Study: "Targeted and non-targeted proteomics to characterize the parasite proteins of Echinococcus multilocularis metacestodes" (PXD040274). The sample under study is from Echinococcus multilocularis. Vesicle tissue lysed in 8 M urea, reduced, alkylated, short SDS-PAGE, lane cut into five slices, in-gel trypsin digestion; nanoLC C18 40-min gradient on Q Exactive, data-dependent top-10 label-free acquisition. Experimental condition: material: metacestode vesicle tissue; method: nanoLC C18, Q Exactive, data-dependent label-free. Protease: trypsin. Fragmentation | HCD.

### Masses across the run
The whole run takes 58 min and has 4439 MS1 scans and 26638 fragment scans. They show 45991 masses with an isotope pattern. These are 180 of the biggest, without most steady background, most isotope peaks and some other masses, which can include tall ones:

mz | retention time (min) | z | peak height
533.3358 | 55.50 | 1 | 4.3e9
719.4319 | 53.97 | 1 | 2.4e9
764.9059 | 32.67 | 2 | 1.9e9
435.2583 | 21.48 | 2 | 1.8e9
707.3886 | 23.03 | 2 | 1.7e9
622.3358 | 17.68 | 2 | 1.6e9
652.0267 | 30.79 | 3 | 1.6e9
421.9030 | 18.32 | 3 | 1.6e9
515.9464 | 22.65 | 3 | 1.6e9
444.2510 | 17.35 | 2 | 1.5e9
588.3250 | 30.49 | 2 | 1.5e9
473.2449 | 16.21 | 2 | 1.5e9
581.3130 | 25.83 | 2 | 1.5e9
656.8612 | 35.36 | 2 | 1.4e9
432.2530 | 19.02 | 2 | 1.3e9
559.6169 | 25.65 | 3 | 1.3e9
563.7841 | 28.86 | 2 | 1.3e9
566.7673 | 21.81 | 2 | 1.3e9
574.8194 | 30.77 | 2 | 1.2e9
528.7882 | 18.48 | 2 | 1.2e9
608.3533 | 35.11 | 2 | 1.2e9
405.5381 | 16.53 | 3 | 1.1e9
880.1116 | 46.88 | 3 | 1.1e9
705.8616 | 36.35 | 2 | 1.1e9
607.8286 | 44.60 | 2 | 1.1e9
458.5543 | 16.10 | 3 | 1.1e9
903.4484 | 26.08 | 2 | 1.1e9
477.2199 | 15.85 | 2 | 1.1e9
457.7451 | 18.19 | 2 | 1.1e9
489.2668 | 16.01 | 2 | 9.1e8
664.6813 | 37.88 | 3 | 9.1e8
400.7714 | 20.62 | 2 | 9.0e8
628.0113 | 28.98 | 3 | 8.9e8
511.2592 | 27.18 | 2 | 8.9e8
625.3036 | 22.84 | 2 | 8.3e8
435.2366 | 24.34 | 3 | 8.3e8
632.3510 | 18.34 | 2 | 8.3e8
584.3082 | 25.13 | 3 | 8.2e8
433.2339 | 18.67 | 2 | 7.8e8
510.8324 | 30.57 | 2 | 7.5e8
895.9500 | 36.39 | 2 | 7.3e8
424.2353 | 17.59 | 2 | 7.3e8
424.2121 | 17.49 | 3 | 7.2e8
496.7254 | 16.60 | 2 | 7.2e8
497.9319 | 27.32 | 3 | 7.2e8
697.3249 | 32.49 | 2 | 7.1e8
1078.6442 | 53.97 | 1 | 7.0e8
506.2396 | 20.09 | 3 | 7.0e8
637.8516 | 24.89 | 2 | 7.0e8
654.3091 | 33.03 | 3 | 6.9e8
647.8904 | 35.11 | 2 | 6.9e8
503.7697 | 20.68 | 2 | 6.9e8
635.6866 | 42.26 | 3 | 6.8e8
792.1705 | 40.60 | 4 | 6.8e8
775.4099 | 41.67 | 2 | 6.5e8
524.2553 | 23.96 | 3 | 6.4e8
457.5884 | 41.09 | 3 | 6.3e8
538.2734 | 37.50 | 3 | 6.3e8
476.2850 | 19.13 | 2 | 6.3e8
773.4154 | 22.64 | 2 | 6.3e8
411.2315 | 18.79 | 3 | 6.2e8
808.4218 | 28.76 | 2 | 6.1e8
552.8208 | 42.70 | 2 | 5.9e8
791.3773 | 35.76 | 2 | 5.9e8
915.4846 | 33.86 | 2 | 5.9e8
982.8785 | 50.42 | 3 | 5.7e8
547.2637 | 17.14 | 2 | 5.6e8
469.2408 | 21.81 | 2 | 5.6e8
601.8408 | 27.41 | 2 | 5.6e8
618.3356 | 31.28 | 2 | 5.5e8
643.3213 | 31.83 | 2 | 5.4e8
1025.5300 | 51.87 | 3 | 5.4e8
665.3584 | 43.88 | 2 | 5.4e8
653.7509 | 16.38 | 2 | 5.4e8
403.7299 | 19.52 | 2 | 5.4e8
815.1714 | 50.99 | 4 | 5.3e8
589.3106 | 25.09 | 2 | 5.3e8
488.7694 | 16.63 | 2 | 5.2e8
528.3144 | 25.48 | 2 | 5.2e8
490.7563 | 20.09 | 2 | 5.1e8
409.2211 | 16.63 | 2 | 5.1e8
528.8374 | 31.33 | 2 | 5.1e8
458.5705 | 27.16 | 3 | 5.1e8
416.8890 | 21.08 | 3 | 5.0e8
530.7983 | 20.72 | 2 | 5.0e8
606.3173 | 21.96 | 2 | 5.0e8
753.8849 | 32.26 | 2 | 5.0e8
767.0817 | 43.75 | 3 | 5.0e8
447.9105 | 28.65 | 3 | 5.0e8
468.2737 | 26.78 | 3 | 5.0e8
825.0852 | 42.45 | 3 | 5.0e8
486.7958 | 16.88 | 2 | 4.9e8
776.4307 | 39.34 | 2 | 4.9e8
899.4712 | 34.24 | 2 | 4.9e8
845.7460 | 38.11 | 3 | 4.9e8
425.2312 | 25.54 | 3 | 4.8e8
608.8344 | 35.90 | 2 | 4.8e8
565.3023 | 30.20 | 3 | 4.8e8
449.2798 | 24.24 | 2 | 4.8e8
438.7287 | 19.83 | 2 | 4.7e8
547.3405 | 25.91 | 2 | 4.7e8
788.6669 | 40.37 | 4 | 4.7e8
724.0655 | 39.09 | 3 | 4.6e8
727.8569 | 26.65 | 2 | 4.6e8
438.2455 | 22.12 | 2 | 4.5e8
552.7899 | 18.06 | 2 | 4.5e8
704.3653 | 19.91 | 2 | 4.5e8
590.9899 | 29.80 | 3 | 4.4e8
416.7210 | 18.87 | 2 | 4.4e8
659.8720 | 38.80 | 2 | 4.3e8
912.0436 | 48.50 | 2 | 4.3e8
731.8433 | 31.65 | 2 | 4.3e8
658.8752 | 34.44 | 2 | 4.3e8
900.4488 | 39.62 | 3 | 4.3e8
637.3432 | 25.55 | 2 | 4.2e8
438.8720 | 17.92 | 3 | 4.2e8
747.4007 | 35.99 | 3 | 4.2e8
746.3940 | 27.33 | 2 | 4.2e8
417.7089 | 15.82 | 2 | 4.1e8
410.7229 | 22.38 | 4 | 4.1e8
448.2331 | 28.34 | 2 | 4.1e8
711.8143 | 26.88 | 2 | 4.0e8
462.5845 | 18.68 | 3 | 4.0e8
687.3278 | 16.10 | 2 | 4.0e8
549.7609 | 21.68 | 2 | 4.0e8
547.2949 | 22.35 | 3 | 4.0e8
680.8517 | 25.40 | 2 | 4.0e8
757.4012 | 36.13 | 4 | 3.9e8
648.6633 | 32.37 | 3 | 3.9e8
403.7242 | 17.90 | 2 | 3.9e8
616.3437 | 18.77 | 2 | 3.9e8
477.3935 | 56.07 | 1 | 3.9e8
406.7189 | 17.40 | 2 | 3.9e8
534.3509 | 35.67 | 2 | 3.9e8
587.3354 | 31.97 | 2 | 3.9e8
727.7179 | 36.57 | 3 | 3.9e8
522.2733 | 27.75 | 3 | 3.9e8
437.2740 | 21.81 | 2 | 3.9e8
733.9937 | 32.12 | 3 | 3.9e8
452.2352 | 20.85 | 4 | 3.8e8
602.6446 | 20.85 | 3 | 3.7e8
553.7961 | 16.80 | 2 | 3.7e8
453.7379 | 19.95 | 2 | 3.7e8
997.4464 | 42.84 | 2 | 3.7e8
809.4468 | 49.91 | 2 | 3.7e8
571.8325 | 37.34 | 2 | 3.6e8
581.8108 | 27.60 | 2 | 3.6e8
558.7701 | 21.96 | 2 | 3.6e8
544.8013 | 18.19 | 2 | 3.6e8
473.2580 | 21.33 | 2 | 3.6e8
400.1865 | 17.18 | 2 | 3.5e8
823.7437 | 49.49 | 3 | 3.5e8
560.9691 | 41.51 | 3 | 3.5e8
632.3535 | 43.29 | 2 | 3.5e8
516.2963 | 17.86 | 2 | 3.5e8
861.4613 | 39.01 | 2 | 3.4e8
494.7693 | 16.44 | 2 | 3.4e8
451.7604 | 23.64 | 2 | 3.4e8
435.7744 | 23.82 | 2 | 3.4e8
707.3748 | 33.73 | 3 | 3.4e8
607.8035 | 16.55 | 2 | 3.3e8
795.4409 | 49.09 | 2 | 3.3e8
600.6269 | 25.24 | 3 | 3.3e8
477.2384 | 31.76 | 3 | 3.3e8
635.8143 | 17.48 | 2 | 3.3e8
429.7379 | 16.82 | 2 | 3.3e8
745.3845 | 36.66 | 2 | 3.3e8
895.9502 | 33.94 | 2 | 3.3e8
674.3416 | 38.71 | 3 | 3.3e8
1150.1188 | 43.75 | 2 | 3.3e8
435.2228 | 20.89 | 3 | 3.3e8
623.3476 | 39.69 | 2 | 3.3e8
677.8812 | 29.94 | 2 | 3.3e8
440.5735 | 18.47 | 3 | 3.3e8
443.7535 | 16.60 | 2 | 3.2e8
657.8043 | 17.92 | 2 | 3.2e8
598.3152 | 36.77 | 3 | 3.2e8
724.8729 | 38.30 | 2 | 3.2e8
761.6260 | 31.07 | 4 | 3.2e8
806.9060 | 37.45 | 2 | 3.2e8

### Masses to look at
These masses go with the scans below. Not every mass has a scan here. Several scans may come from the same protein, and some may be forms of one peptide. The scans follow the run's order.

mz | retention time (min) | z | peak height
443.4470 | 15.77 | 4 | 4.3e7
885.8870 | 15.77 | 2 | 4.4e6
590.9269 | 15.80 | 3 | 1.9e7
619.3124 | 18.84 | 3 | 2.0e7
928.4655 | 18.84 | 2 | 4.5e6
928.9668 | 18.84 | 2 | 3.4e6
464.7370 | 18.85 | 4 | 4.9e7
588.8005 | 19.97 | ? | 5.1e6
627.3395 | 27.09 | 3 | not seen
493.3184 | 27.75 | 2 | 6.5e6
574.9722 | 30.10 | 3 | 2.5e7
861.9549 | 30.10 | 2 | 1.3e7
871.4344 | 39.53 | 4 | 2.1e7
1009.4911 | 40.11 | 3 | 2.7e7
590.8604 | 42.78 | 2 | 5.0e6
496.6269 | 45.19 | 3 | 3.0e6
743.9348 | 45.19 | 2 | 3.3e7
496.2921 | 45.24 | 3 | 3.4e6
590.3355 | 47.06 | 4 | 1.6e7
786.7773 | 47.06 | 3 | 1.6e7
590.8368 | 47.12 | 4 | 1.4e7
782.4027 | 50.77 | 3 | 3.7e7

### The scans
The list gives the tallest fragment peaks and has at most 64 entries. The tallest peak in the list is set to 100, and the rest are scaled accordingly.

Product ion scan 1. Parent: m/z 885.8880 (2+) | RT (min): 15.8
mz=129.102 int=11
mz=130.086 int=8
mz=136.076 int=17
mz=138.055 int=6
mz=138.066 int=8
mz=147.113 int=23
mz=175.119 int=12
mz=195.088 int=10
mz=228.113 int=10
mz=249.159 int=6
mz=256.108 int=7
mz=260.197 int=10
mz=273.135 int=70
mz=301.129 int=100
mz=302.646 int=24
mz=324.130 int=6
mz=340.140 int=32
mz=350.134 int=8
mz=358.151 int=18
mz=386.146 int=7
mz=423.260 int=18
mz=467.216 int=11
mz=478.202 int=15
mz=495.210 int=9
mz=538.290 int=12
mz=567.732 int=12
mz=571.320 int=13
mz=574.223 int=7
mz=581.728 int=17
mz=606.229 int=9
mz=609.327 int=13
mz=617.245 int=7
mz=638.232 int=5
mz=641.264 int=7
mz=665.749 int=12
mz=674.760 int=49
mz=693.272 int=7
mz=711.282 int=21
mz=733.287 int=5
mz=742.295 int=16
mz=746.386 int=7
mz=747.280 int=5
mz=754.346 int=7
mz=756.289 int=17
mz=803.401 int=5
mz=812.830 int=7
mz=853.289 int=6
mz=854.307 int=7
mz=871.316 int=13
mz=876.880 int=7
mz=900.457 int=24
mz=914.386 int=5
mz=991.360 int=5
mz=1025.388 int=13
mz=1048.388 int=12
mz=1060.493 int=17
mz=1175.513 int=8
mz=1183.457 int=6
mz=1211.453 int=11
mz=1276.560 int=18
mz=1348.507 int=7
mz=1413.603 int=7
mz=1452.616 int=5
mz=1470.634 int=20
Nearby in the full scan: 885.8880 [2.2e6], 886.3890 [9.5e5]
Sequence: HYGHTDC[Carbamidomethyl]PGHADYIK
Confidence in the match: 0.99
From: Elongation factor Tu (EmuJ_000102600, A0A087VY79)
Fragment ions: 129.102 -> y1-H2O, 130.086 -> y1-NH3, 136.076 -> immonium Y, 147.113 -> y1, 195.088 -> GH internal, 260.197 -> y2, 273.135 -> a2, 301.129 -> b2, 324.130 -> HAD internal, 340.140 -> b3-H2O, 350.134 -> ADY internal, 358.151 -> b3, 423.260 -> y3, 467.216 -> a4, 478.202 -> PGHAD internal, 495.210 -> b4, 538.290 -> y4, 581.728 -> b10^2, 609.327 -> y5, 617.245 -> b11^2, 641.264 -> PGHADY internal, 665.749 -> b12-H2O^2, 674.760 -> b12^2, 693.272 -> b6-H2O, 711.282 -> b6, 746.386 -> y6, 747.280 -> b13-H2O^2, 756.289 -> b13^2, 803.401 -> y7, 812.830 -> b14^2, 871.316 -> b7, 876.880 -> precursor-H2O^2, 900.457 -> y8, 1025.388 -> b9, 1060.493 -> y9, 1175.513 -> y10, 1276.560 -> y11, 1348.507 -> b12, 1413.603 -> y12, 1452.616 -> y13-H2O, 1470.634 -> y13

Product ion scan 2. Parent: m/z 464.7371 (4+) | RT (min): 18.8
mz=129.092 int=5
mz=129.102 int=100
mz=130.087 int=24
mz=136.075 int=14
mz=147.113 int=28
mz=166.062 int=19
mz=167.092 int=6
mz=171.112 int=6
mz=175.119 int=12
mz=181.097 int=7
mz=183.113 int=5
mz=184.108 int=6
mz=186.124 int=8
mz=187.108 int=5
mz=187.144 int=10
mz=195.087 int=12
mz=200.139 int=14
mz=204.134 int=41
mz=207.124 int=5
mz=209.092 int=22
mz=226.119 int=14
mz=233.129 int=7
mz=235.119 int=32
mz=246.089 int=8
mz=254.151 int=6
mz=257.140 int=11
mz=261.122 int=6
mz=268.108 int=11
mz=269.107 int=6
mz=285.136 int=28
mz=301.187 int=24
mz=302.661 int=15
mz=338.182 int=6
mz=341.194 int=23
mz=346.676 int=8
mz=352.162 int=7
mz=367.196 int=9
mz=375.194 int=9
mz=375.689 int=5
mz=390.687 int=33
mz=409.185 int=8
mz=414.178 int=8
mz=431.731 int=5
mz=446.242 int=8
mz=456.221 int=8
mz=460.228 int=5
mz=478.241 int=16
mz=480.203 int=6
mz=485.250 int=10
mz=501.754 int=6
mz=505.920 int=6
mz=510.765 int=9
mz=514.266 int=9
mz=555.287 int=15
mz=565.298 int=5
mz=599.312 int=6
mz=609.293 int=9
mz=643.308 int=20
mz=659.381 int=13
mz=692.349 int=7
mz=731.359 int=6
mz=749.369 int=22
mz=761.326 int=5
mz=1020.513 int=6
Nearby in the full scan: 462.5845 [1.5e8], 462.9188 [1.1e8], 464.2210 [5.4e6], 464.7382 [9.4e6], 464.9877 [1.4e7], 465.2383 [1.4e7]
Sequence: DKPHMNIGTIGHVDHGK
Confidence in the match: 0.99
From: Elongation factor Tu (EmuJ_000102600, A0A087VY79)
Fragment ions: 129.102 -> y1-H2O, 130.087 -> y1-NH3, 147.113 -> y1, 186.124 -> y2-H2O, 187.108 -> y2-NH3, 204.134 -> y2, 226.119 -> b2-H2O, 341.194 -> y3, 346.676 -> y6^2, 352.162 -> HVD internal, 375.194 -> y7^2, 409.185 -> GHVD internal, 431.731 -> y8^2, 456.221 -> y4, 460.228 -> y13^3, 478.241 -> b4, 480.203 -> PHMN internal, 501.754 -> y10-H2O^2, 505.920 -> b14^3, 510.765 -> y10^2, 555.287 -> y5, 692.349 -> y6, 731.359 -> y7-H2O, 749.369 -> y7, 1020.513 -> y10

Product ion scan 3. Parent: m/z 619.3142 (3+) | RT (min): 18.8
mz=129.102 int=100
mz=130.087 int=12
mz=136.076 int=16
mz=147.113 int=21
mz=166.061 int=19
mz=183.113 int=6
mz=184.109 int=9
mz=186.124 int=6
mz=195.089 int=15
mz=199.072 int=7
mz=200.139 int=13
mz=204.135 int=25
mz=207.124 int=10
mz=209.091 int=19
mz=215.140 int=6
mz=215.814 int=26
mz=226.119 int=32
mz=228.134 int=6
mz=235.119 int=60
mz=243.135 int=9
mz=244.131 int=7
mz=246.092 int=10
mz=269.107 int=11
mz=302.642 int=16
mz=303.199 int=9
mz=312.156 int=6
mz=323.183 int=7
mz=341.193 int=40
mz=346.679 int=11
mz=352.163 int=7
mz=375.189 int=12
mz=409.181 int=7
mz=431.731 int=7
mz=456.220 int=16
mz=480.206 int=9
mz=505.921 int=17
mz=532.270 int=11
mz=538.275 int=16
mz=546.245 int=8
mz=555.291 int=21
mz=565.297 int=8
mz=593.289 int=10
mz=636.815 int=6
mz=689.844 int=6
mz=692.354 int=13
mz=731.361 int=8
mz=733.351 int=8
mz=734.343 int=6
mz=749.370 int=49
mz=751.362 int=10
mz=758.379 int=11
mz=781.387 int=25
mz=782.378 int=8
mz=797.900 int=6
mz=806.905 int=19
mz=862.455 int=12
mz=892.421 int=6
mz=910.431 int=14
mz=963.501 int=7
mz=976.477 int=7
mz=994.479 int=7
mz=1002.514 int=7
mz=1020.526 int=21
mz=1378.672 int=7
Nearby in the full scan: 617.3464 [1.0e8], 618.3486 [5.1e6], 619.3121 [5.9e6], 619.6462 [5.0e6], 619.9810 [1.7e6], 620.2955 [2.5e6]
Same neutral mass as scan 2, at another charge and at about the same time. The peaks in common include scan 2's y4, y5, y6, y6^2, y7, y7^2, y8^2 and y10.
Sequence: DKPHMNIGTIGHVDHGK
Confidence in the match: 0.99
From: Elongation factor Tu (EmuJ_000102600, A0A087VY79)
Fragment ions: 129.102 -> y1-H2O, 130.087 -> y1-NH3, 147.113 -> y1, 186.124 -> y2-H2O, 195.089 -> GH internal, 200.139 -> NI-CO internal, 204.135 -> y2, 207.124 -> PH-CO internal, 215.140 -> TI internal, 226.119 -> b2-H2O, 228.134 -> NI internal, 235.119 -> PH internal, 244.131 -> b2, 246.092 -> MN internal, 269.107 -> HM internal, 323.183 -> y3-H2O, 341.193 -> y3, 346.679 -> y6^2, 352.163 -> HVD internal, 375.189 -> y7^2, 409.181 -> GHVD internal, 431.731 -> y8^2, 456.220 -> y4, 480.206 -> PHMN internal, 505.921 -> y14^3, 538.275 -> y15^3, 555.291 -> y5, 593.289 -> PHMNI internal, 689.844 -> y13^2, 692.354 -> y6, 731.361 -> y7-H2O, 749.370 -> y7, 758.379 -> b14^2, 797.900 -> y15-H2O^2, 806.905 -> y15^2, 862.455 -> y8, 963.501 -> y9, 976.477 -> b9-H2O, 994.479 -> b9, 1002.514 -> y10-H2O, 1020.526 -> y10

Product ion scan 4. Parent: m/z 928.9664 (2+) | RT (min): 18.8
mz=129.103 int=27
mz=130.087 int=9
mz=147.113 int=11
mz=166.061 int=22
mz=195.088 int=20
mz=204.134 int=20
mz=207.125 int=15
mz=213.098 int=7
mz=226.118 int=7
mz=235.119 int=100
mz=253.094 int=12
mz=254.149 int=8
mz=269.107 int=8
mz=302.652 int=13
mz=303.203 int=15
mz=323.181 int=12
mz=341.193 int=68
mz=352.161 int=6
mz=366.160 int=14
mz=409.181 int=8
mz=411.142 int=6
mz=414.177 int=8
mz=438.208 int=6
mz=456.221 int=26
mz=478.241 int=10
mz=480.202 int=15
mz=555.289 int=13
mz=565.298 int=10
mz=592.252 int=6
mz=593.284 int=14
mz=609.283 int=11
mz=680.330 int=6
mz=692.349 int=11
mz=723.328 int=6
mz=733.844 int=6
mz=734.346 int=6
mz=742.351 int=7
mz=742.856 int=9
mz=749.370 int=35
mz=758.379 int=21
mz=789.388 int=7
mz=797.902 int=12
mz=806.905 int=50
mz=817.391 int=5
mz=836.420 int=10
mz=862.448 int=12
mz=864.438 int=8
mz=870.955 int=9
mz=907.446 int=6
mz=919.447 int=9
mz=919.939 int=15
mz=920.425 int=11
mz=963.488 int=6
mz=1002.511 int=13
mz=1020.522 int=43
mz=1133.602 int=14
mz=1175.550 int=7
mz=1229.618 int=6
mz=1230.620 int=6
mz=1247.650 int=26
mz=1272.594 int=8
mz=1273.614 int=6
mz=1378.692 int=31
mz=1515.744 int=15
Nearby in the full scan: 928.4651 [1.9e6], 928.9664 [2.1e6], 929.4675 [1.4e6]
Sequence: DKPHMNIGTIGHVDHGK as its M+1 isotope
Confidence in the match: 0.99
From: Elongation factor Tu (EmuJ_000102600, A0A087VY79)
Fragment ions: 129.103 -> y1-H2O, 130.087 -> y1-NH3, 147.113 -> y1, 195.088 -> GH internal, 204.134 -> y2, 207.125 -> PH-CO internal, 226.118 -> b2-H2O, 235.119 -> PH internal, 253.094 -> DH internal, 269.107 -> HM internal, 323.181 -> y3-H2O, 341.193 -> y3, 352.161 -> HVD internal, 366.160 -> PHM internal, 409.181 -> GHVD internal, 438.208 -> y4-H2O, 456.221 -> y4, 478.241 -> b4, 480.202 -> PHMN internal, 555.289 -> y5, 592.252 -> b5-NH3, 593.284 -> PHMNI internal, 609.283 -> b5, 692.349 -> y6, 723.328 -> b6, 749.370 -> y7, 758.379 -> b14^2, 797.902 -> y15-H2O^2, 806.905 -> y15^2, 862.448 -> y8, 870.955 -> y16^2, 1002.511 -> y10-H2O, 1020.522 -> y10, 1133.602 -> y11, 1230.620 -> y12-NH3, 1247.650 -> y12, 1378.692 -> y13, 1515.744 -> b14

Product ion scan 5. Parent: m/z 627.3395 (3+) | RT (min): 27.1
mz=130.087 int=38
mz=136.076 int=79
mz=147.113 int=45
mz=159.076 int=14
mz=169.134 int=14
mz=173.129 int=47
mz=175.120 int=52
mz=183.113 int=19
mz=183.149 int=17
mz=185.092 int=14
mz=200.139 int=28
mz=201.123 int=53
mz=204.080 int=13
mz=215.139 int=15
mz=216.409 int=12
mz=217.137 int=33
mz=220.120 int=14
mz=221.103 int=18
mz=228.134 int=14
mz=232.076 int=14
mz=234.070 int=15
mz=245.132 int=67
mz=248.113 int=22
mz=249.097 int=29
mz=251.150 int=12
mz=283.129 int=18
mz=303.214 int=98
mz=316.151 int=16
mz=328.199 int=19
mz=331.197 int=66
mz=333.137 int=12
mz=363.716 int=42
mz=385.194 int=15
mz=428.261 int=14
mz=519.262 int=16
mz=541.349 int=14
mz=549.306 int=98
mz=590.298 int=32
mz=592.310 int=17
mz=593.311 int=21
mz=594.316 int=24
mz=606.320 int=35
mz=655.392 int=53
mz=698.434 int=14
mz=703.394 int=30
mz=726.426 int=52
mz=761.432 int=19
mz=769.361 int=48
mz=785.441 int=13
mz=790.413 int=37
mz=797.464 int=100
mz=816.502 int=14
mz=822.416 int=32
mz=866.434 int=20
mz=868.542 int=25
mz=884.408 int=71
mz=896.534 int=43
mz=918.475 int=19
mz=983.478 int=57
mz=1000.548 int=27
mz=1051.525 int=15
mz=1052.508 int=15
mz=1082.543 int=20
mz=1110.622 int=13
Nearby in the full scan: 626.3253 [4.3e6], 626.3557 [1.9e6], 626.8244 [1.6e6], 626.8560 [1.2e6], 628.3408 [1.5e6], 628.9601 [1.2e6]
Sequence: RGITINAAVVDYSTDKR as its M+1 isotope
Confidence in the match: 0.99
From: Elongation factor Tu (EmuJ_000102600, A0A087VY79)
Fragment ions: 136.076 -> immonium Y, 175.120 -> y1, 303.214 -> y2, 328.199 -> b6^2, 363.716 -> b7^2, 385.194 -> y6^2, 428.261 -> b4, 541.349 -> b5, 606.320 -> y5, 655.392 -> b6, 698.434 -> a7, 726.426 -> b7, 797.464 -> b8, 868.542 -> a9, 884.408 -> y7, 896.534 -> b9, 983.478 -> y8, 1082.543 -> y9, 1110.622 -> b11

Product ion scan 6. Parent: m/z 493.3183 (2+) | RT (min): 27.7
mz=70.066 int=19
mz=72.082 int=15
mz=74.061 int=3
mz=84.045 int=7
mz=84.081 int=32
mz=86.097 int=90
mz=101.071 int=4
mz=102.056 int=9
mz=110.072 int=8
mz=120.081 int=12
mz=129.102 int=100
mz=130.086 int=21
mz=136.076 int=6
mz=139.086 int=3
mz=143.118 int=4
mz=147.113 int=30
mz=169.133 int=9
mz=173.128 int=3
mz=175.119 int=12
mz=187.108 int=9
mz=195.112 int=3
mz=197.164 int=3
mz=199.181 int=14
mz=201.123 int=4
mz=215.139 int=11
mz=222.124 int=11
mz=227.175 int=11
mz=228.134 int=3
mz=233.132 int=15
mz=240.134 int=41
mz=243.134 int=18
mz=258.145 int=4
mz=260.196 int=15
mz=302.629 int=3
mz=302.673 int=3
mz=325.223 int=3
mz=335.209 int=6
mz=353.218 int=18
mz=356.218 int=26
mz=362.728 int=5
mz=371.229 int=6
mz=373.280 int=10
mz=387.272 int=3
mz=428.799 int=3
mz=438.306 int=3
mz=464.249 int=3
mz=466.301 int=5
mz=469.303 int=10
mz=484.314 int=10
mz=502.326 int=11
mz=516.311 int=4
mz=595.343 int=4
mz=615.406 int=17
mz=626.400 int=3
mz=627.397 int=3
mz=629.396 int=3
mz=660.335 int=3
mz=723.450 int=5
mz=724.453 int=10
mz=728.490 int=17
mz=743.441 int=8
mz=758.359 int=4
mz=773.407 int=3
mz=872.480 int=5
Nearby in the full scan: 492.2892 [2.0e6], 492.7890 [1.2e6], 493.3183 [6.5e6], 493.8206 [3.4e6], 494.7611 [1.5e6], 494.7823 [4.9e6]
Sequence: EKIIELLK
Confidence in the match: 0.99
From: Elongation factor Tu (EmuJ_000102600, A0A087VY79)
Fragment ions: 84.045 -> immonium E-H2O, 84.081 -> immonium K-NH3, 86.097 -> immonium L/I, 102.056 -> a1, 129.102 -> y1-H2O, 130.086 -> y1-NH3, 147.113 -> y1, 199.181 -> II-CO internal, 215.139 -> IE-CO internal, 227.175 -> II internal, 240.134 -> b2-H2O, 243.134 -> IE internal, 258.145 -> b2, 260.196 -> y2, 353.218 -> b3-H2O, 356.218 -> IIE internal, 371.229 -> b3, 373.280 -> y3, 428.799 -> y7^2, 466.301 -> b4-H2O, 469.303 -> IIEL internal, 484.314 -> b4, 502.326 -> y4, 595.343 -> b5-H2O, 615.406 -> y5, 728.490 -> y6

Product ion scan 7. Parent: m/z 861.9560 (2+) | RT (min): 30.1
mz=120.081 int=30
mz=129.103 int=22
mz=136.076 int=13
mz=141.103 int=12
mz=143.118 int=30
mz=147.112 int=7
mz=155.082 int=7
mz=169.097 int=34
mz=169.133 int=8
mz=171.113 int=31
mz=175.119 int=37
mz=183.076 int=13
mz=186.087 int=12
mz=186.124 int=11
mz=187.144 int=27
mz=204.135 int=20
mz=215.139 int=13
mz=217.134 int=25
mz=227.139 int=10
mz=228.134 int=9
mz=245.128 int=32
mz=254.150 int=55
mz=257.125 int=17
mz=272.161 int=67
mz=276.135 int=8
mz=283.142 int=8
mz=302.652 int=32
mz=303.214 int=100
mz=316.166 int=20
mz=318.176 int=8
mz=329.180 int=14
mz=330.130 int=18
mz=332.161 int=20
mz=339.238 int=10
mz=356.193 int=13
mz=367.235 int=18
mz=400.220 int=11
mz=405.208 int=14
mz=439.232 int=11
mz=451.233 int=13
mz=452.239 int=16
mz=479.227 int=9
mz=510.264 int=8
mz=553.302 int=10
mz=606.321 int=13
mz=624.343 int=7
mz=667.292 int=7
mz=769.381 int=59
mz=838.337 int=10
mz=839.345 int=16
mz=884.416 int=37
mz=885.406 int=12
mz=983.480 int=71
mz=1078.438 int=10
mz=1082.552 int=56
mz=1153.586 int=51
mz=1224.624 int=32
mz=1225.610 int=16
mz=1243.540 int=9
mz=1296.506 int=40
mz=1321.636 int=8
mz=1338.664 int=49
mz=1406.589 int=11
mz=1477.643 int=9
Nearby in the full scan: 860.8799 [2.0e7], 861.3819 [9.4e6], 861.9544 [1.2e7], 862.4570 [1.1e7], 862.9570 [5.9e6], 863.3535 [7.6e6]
Sequence: GITINAAVVDYSTDKR
Confidence in the match: 0.99
From: Elongation factor Tu (EmuJ_000102600, A0A087VY79)
Fragment ions: 136.076 -> immonium Y, 143.118 -> a2, 171.113 -> b2, 175.119 -> y1, 186.087 -> NA internal, 187.144 -> IT-CO internal, 215.139 -> IT internal, 228.134 -> IN internal, 254.150 -> b3-H2O, 257.125 -> NAA internal, 272.161 -> b3, 303.214 -> y2, 329.180 -> TIN internal, 356.193 -> NAAV internal, 367.235 -> b4-H2O, 400.220 -> TINA internal, 553.302 -> b6-NH3, 606.321 -> y5, 769.381 -> y6, 884.416 -> y7, 983.480 -> y8, 1082.552 -> y9, 1153.586 -> y10, 1224.624 -> y11, 1321.636 -> y12-NH3, 1338.664 -> y12

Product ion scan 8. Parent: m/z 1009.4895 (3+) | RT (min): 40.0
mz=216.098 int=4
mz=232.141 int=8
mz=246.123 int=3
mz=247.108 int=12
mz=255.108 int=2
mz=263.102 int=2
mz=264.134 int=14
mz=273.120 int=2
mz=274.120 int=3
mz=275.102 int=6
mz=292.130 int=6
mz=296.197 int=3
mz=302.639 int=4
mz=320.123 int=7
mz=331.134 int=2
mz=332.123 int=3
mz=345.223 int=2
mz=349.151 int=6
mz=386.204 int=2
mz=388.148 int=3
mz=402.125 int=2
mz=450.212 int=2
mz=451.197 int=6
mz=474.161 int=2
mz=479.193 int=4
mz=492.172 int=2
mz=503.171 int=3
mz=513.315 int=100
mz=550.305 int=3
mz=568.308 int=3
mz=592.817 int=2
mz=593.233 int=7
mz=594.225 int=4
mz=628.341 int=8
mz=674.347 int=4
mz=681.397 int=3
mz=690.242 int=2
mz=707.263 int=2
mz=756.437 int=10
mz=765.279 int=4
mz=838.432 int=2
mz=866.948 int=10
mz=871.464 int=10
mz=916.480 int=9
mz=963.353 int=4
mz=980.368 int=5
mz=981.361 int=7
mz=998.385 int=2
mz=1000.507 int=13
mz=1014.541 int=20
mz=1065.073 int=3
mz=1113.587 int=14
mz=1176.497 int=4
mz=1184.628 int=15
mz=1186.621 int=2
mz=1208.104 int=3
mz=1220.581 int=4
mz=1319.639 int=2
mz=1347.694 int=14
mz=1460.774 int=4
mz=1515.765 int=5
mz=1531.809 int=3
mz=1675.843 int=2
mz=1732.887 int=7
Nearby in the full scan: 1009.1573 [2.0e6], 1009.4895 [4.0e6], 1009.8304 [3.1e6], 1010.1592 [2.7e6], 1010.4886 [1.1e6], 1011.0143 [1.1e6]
Sequence: QYGFDGDNTPVVGGSALYALEDKDPAIGR as its M+1 isotope
Confidence in the match: 0.99
From: Elongation factor Tu (EmuJ_000102600, A0A087VY79)
Fragment ions: 216.098 -> NT internal, 232.141 -> y2, 263.102 -> FD internal, 264.134 -> a2, 273.120 -> GGSA internal, 274.120 -> b2-H2O, 275.102 -> b2-NH3, 292.130 -> b2, 296.197 -> PVV internal, 320.123 -> GFD internal, 332.123 -> b3-NH3, 345.223 -> y3, 349.151 -> b3, 388.148 -> GDNT internal, 402.125 -> DGDN internal, 479.193 -> b4-NH3, 513.315 -> y5, 592.817 -> y11^2, 593.233 -> b5-H2O, 594.225 -> b5-NH3, 628.341 -> y6, 674.347 -> y12^2, 756.437 -> y7, 765.279 -> b7-H2O, 838.432 -> y16^2, 866.948 -> y17^2, 871.464 -> y8, 916.480 -> y18^2, 980.368 -> b9-H2O, 981.361 -> b9-NH3, 998.385 -> b9, 1000.507 -> y9, 1014.541 -> y20^2, 1065.073 -> y21^2, 1113.587 -> y10, 1176.497 -> b11-H2O, 1184.628 -> y11, 1208.104 -> y24^2, 1347.694 -> y12, 1460.774 -> y13, 1531.809 -> y14, 1732.887 -> y17

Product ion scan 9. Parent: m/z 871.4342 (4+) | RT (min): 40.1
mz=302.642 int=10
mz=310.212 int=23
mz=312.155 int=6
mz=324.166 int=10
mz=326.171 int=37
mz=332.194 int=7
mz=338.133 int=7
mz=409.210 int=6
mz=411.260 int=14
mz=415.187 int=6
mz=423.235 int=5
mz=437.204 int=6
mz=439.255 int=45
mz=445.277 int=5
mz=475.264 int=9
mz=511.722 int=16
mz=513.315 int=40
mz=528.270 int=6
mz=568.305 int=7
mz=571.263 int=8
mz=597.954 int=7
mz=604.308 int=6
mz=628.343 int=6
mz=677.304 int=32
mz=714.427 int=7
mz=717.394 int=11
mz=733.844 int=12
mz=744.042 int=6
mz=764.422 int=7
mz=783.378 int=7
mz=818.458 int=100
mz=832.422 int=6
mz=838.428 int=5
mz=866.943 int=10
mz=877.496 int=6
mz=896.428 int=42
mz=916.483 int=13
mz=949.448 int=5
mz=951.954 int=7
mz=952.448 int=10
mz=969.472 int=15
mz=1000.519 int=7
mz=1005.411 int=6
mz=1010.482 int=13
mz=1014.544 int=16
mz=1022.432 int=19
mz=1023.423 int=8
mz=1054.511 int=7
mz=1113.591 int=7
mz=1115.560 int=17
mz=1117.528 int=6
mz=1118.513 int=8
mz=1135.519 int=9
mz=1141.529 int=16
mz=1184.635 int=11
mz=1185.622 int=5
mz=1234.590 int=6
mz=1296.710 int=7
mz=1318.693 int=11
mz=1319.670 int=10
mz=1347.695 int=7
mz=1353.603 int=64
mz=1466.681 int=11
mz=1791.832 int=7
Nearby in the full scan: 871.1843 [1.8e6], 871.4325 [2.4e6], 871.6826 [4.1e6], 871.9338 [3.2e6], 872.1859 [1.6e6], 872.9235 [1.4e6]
Sequence: DTLKQYGFDGDNTPVVGGSALYALEDKDPAIGR
Confidence in the match: 0.90
From: Elongation factor Tu (EmuJ_000102600, A0A087VY79)
Fragment ions: 312.155 -> b3-H2O, 513.315 -> y5, 568.305 -> b5-H2O, 628.343 -> y6, 838.428 -> y16^2, 866.943 -> y17^2, 916.483 -> y18^2, 1000.519 -> y9, 1014.544 -> y20^2, 1113.591 -> y10, 1141.529 -> b22-NH3^2, 1184.635 -> y11, 1347.695 -> y12

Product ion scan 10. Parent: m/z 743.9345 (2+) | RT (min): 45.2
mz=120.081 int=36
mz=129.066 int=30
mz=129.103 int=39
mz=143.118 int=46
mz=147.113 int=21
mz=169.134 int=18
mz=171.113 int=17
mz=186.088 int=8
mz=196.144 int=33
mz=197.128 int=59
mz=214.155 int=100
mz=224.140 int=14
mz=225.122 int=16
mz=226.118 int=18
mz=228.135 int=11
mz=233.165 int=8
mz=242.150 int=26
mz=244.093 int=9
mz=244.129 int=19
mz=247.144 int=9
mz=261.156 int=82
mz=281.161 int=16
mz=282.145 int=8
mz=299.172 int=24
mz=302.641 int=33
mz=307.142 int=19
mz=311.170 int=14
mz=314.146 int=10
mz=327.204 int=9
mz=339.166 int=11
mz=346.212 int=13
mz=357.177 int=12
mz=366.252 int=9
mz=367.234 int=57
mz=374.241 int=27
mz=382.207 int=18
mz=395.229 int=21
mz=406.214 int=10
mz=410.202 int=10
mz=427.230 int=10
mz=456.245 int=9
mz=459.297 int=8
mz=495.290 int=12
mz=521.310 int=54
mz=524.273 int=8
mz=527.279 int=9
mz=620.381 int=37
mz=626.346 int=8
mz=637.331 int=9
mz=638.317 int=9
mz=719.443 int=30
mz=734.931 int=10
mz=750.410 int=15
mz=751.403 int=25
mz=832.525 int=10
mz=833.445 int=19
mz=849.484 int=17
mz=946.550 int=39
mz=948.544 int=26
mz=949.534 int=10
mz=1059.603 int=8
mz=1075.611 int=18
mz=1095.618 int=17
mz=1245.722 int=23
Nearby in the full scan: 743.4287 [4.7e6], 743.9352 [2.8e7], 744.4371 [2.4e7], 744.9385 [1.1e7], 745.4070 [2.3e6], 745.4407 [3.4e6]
Sequence: QIGIENIVVFINK
Confidence in the match: 0.99
From: Elongation factor Tu (EmuJ_000102600, A0A087VY79)
Fragment ions: 120.081 -> immonium F, 129.103 -> y1-H2O, 143.118 -> IG-CO internal, 147.113 -> y1, 171.113 -> IG internal, 214.155 -> a2, 224.140 -> b2-H2O, 225.122 -> b2-NH3, 228.135 -> NI internal, 242.150 -> b2, 244.093 -> EN internal, 244.129 -> y2-NH3, 247.144 -> VF internal, 261.156 -> y2, 281.161 -> b3-H2O, 282.145 -> b3-NH3, 299.172 -> b3, 327.204 -> NIV internal, 339.166 -> IEN-H2O internal, 346.212 -> VVF internal, 357.177 -> IEN internal, 374.241 -> y3, 395.229 -> b4-NH3, 456.245 -> ENIV internal, 459.297 -> IVVF internal, 521.310 -> y4, 524.273 -> b5-NH3, 620.381 -> y5, 637.331 -> b6-H2O, 638.317 -> b6-NH3, 719.443 -> y6, 734.931 -> precursor-H2O^2, 750.410 -> b7-H2O, 751.403 -> b7-NH3, 832.525 -> y7, 849.484 -> b8-H2O, 948.544 -> b9-H2O, 949.534 -> b9-NH3, 1075.611 -> y9, 1095.618 -> b10-H2O, 1245.722 -> y11

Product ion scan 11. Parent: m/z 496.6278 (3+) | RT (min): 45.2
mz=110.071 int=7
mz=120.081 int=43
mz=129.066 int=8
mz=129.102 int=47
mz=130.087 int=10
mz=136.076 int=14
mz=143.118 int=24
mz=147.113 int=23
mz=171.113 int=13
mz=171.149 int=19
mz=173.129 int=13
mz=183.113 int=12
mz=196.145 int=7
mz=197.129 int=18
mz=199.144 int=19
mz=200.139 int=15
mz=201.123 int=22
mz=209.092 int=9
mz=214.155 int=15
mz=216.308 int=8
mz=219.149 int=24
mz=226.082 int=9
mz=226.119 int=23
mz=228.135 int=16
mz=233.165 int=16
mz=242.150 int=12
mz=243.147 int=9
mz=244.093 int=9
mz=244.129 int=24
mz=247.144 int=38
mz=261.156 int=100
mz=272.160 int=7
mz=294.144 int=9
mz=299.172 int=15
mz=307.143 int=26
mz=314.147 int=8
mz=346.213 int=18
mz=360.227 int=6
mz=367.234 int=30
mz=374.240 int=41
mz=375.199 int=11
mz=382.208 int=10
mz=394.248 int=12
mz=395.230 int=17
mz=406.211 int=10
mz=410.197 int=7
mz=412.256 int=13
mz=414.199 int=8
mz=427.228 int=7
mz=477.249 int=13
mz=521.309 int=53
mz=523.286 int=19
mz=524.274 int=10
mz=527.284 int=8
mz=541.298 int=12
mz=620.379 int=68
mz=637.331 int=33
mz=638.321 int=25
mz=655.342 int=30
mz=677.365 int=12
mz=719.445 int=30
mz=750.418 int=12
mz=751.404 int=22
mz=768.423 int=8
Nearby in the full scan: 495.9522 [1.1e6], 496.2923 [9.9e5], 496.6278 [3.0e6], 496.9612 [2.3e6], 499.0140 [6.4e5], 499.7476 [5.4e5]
Sequence: QIGIENIVVFINK as its M+1 isotope
Confidence in the match: 0.99
From: Elongation factor Tu (EmuJ_000102600, A0A087VY79)
Fragment ions: 120.081 -> immonium F, 129.102 -> y1-H2O, 130.087 -> y1-NH3, 143.118 -> IG-CO internal, 147.113 -> y1, 171.113 -> IG internal, 171.149 -> VV-CO internal, 199.144 -> VV internal, 200.139 -> NI-CO internal, 214.155 -> a2, 219.149 -> VF-CO internal, 226.082 -> EN-H2O internal, 228.135 -> NI internal, 242.150 -> b2, 243.147 -> y2-H2O, 244.093 -> EN internal, 244.129 -> y2-NH3, 247.144 -> VF internal, 261.156 -> y2, 299.172 -> b3, 346.213 -> VVF internal, 360.227 -> y6^2, 374.240 -> y3, 394.248 -> b4-H2O, 395.230 -> b4-NH3, 412.256 -> b4, 414.199 -> GIEN internal, 521.309 -> y4, 523.286 -> b5-H2O, 524.274 -> b5-NH3, 541.298 -> b5, 620.379 -> y5, 637.331 -> b6-H2O, 638.321 -> b6-NH3, 655.342 -> b6, 719.445 -> y6, 750.418 -> b7-H2O, 751.404 -> b7-NH3, 768.423 -> b7

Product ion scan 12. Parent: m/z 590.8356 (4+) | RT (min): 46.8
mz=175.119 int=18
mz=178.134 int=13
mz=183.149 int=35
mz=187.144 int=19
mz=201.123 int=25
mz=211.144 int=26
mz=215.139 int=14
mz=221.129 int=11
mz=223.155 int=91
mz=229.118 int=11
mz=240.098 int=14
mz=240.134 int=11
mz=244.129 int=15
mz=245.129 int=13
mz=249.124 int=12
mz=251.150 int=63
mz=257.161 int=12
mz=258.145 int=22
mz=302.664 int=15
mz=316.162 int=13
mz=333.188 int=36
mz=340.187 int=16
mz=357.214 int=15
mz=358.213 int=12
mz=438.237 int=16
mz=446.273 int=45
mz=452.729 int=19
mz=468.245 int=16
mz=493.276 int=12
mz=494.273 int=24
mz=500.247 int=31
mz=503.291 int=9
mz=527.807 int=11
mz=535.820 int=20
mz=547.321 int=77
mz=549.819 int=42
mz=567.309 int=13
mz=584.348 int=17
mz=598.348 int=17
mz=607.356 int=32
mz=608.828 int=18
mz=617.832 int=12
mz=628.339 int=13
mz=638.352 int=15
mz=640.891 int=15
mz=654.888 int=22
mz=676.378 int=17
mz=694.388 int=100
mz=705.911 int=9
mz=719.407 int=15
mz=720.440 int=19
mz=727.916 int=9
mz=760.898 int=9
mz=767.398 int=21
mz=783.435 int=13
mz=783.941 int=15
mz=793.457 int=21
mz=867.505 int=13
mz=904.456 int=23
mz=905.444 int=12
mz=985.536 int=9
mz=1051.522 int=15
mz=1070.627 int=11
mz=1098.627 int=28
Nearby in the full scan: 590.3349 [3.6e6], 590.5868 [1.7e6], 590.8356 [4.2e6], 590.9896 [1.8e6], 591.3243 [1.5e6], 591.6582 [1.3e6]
Sequence: RDLDKPFLLPIEQVFTITGR as its M+2 isotope
Confidence in the match: 0.99
From: Elongation factor Tu (EmuJ_000102600, A0A087VY79)
Fragment ions: 175.119 -> y1, 316.162 -> y3-NH3, 333.188 -> y3, 340.187 -> PIE internal, 357.214 -> LDK internal, 358.213 -> PFL internal, 446.273 -> y4, 468.245 -> PIEQ internal, 493.276 -> b8^2, 500.247 -> b4, 547.321 -> y5, 549.819 -> b9^2, 598.348 -> b10^2, 628.339 -> b5, 638.352 -> b16^3, 654.888 -> b11^2, 676.378 -> y6-H2O, 694.388 -> y6, 719.407 -> b12^2, 783.435 -> b13^2, 783.941 -> b13^2 iso1, 793.457 -> y7, 1098.627 -> b9

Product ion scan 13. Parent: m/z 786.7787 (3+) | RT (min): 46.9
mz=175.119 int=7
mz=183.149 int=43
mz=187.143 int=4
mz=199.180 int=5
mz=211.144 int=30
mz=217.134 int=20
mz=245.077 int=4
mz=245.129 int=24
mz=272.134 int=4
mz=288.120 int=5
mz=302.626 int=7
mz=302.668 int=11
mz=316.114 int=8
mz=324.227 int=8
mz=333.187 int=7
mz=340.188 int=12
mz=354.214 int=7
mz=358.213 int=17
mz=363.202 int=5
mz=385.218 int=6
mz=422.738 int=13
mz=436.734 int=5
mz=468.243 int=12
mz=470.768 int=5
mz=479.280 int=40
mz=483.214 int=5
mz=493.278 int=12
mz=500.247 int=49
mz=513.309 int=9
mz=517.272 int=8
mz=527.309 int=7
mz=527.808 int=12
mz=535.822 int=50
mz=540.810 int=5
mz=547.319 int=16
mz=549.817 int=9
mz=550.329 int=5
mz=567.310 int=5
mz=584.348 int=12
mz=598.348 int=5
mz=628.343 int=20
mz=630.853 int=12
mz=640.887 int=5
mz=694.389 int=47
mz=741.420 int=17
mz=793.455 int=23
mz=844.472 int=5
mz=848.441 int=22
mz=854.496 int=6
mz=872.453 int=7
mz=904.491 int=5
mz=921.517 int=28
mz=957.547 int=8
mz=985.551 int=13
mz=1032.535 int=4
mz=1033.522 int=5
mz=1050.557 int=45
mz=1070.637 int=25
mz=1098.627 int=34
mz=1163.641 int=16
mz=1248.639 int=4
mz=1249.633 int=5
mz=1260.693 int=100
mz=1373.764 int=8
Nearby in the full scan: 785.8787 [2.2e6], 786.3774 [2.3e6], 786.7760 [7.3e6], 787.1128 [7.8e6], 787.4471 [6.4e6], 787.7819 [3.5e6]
Sequence: RDLDKPFLLPIEQVFTITGR
Confidence in the match: 0.99
From: Elongation factor Tu (EmuJ_000102600, A0A087VY79)
Fragment ions: 175.119 -> y1, 183.149 -> LP-CO internal, 211.144 -> LP internal, 217.134 -> PF-CO internal, 245.129 -> PF internal, 272.134 -> b2, 324.227 -> LLP internal, 333.187 -> y3, 340.188 -> PIE internal, 358.213 -> PFL internal, 363.202 -> b6^2, 385.218 -> b3, 436.734 -> b7^2, 468.243 -> PIEQ internal, 483.214 -> b4-NH3, 493.278 -> b8^2, 500.247 -> b4, 517.272 -> y9-NH3^2, 540.810 -> b9-H2O^2, 547.319 -> y5, 549.817 -> b9^2, 567.310 -> PIEQV internal, 598.348 -> b10^2, 628.343 -> b5, 630.853 -> y11^2, 694.389 -> y6, 793.455 -> y7, 844.472 -> a7, 872.453 -> b7, 904.491 -> y8-NH3, 921.517 -> y8, 957.547 -> a8, 985.551 -> b8, 1032.535 -> y9-H2O, 1033.522 -> y9-NH3, 1050.557 -> y9, 1070.637 -> a9, 1098.627 -> b9, 1163.641 -> y10, 1260.693 -> y11, 1373.764 -> y12

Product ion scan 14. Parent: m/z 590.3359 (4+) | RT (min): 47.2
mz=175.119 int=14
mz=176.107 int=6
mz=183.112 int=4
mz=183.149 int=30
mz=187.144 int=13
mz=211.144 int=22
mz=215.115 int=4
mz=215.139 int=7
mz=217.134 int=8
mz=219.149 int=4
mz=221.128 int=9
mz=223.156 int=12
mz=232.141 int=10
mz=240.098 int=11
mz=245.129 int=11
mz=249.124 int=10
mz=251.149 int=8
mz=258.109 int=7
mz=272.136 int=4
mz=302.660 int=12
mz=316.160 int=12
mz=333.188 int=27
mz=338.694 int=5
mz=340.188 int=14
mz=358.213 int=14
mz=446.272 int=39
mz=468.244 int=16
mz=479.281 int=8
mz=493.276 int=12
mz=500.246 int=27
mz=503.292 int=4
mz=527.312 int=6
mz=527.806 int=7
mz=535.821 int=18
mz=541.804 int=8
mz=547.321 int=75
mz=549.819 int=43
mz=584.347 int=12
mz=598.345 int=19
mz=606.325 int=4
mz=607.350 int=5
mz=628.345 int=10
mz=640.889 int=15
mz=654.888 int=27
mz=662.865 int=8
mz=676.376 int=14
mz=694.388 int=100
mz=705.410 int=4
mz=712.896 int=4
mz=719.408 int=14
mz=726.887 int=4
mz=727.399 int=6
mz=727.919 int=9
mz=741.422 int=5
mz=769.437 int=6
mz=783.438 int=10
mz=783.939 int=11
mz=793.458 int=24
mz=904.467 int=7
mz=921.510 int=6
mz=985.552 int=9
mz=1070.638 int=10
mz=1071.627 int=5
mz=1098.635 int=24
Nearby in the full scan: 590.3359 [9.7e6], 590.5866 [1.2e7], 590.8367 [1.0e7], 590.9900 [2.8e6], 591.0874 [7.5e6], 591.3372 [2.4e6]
The same neutral mass as scan 13, at another charge and at about the same time. Recurring here: that scan's b9^2, b10^2, y1, y3, y5, y6, y7 and y8.
Sequence: RDLDKPFLLPIEQVFTITGR
Confidence in the match: 0.99
From: Elongation factor Tu (EmuJ_000102600, A0A087VY79)
Fragment ions: 175.119 -> y1, 183.149 -> LP-CO internal, 187.144 -> TI-CO internal, 211.144 -> LP internal, 215.115 -> y2-NH3, 215.139 -> TI internal, 217.134 -> PF-CO internal, 221.128 -> FT-CO internal, 232.141 -> y2, 240.098 -> EQ-H2O internal, 245.129 -> PF internal, 249.124 -> FT internal, 258.109 -> EQ internal, 272.136 -> b2, 316.160 -> y3-NH3, 333.188 -> y3, 338.694 -> y6-H2O^2, 340.188 -> PIE internal, 358.213 -> PFL internal, 446.272 -> y4, 468.244 -> PIEQ internal, 493.276 -> b8^2, 500.246 -> b4, 547.321 -> y5, 549.819 -> b9^2, 598.345 -> b10^2, 628.345 -> b5, 654.888 -> b11^2, 676.376 -> y6-H2O, 694.388 -> y6, 719.408 -> b12^2, 783.438 -> b13^2, 783.939 -> b13^2 iso1, 793.458 -> y7, 921.510 -> y8, 985.552 -> b8, 1070.638 -> a9, 1098.635 -> b9

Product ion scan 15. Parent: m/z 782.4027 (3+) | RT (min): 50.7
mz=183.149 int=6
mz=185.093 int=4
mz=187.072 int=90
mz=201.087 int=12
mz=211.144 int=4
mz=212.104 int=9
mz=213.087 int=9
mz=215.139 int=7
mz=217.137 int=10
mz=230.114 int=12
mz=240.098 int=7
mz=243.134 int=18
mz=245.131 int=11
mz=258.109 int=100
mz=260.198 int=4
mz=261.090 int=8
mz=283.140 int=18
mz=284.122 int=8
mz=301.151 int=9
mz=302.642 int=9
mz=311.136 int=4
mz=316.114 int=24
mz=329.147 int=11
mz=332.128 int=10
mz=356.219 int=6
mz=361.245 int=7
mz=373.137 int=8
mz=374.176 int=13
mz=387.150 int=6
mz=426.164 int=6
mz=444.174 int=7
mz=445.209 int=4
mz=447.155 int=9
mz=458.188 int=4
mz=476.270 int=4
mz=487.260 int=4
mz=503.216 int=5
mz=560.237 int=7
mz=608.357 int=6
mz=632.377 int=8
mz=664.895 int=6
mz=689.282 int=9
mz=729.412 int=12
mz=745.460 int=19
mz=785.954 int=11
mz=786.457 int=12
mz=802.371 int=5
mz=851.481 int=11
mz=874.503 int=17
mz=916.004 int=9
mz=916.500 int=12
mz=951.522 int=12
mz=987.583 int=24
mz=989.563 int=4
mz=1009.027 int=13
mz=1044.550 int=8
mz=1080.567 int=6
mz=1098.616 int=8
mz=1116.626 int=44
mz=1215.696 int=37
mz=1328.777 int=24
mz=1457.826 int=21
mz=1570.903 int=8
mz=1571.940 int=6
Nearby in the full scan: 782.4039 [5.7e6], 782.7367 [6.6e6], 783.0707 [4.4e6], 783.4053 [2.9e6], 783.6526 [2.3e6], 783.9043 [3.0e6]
Sequence: ADAADAEMLELVELEIRDTLK
Confidence in the match: 0.99
From: Elongation factor Tu (EmuJ_000102600, A0A087VY79)
Fragment ions: 187.072 -> b2, 201.087 -> AE internal, 215.139 -> TL internal, 217.137 -> ML-CO internal, 230.114 -> a3, 240.098 -> b3-H2O, 243.134 -> LE internal, 245.131 -> ML internal, 258.109 -> b3, 260.198 -> y2, 261.090 -> EM internal, 301.151 -> a4, 311.136 -> b4-H2O, 316.114 -> DAE internal, 329.147 -> b4, 332.128 -> AEM internal, 356.219 -> LEL internal, 361.245 -> y3, 373.137 -> DAAD internal, 374.176 -> EML internal, 387.150 -> ADAE internal, 426.164 -> b5-H2O, 444.174 -> b5, 445.209 -> AEML internal, 447.155 -> DAEM internal, 476.270 -> y4, 487.260 -> MLEL internal, 503.216 -> EMLE internal, 608.357 -> y10^2, 632.377 -> y5, 664.895 -> y11^2, 729.412 -> y12^2, 745.460 -> y6, 785.954 -> y13^2, 786.457 -> y13^2 iso1, 851.481 -> y14^2, 874.503 -> y7, 916.004 -> y15^2, 916.500 -> y15^2 iso1, 951.522 -> y16^2, 987.583 -> y8, 1009.027 -> y17^2, 1044.550 -> y18^2, 1098.616 -> y9-H2O, 1116.626 -> y9, 1215.696 -> y10, 1328.777 -> y11, 1457.826 -> y12, 1570.903 -> y13

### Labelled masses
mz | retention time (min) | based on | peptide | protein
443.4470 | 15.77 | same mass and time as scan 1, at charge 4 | HYGHTDC[Carbamidomethyl]PGHADYIK | Elongation factor Tu (A0A087VY79)
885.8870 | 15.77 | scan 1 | HYGHTDC[Carbamidomethyl]PGHADYIK | Elongation factor Tu (A0A087VY79)
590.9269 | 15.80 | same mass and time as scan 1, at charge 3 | HYGHTDC[Carbamidomethyl]PGHADYIK | Elongation factor Tu (A0A087VY79)
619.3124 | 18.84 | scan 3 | DKPHMNIGTIGHVDHGK | Elongation factor Tu (A0A087VY79)
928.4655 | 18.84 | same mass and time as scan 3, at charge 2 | DKPHMNIGTIGHVDHGK | Elongation factor Tu (A0A087VY79)
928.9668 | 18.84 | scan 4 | DKPHMNIGTIGHVDHGK as its M+1 isotope | Elongation factor Tu (A0A087VY79)
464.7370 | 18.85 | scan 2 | DKPHMNIGTIGHVDHGK | Elongation factor Tu (A0A087VY79)
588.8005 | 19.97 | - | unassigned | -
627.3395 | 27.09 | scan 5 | RGITINAAVVDYSTDKR as its M+1 isotope | Elongation factor Tu (A0A087VY79)
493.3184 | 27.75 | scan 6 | EKIIELLK | Elongation factor Tu (A0A087VY79)
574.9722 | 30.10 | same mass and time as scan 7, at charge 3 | GITINAAVVDYSTDKR | Elongation factor Tu (A0A087VY79)
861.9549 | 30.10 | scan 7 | GITINAAVVDYSTDKR | Elongation factor Tu (A0A087VY79)
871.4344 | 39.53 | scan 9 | DTLKQYGFDGDNTPVVGGSALYALEDKDPAIGR | Elongation factor Tu (A0A087VY79)
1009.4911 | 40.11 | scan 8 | QYGFDGDNTPVVGGSALYALEDKDPAIGR as its M+1 isotope | Elongation factor Tu (A0A087VY79)
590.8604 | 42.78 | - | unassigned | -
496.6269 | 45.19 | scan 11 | QIGIENIVVFINK as its M+1 isotope | Elongation factor Tu (A0A087VY79)
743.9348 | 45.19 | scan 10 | QIGIENIVVFINK | Elongation factor Tu (A0A087VY79)
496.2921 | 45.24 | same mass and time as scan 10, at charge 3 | QIGIENIVVFINK | Elongation factor Tu (A0A087VY79)
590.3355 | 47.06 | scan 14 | RDLDKPFLLPIEQVFTITGR | Elongation factor Tu (A0A087VY79)
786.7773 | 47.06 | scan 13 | RDLDKPFLLPIEQVFTITGR | Elongation factor Tu (A0A087VY79)
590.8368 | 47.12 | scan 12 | RDLDKPFLLPIEQVFTITGR as its M+2 isotope | Elongation factor Tu (A0A087VY79)
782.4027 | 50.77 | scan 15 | ADAADAEMLELVELEIRDTLK | Elongation factor Tu (A0A087VY79)

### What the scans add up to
- Scans 1, 2, 3, 4, 5, 6, 7, 8, 9, 10, 11, 12, 13, 14 and 15: 10 peptides of Elongation factor Tu (EmuJ_000102600, A0A087VY79). These scans cover residues 45-61, 97-128, 163-233 and 243-262 of its 441 residues.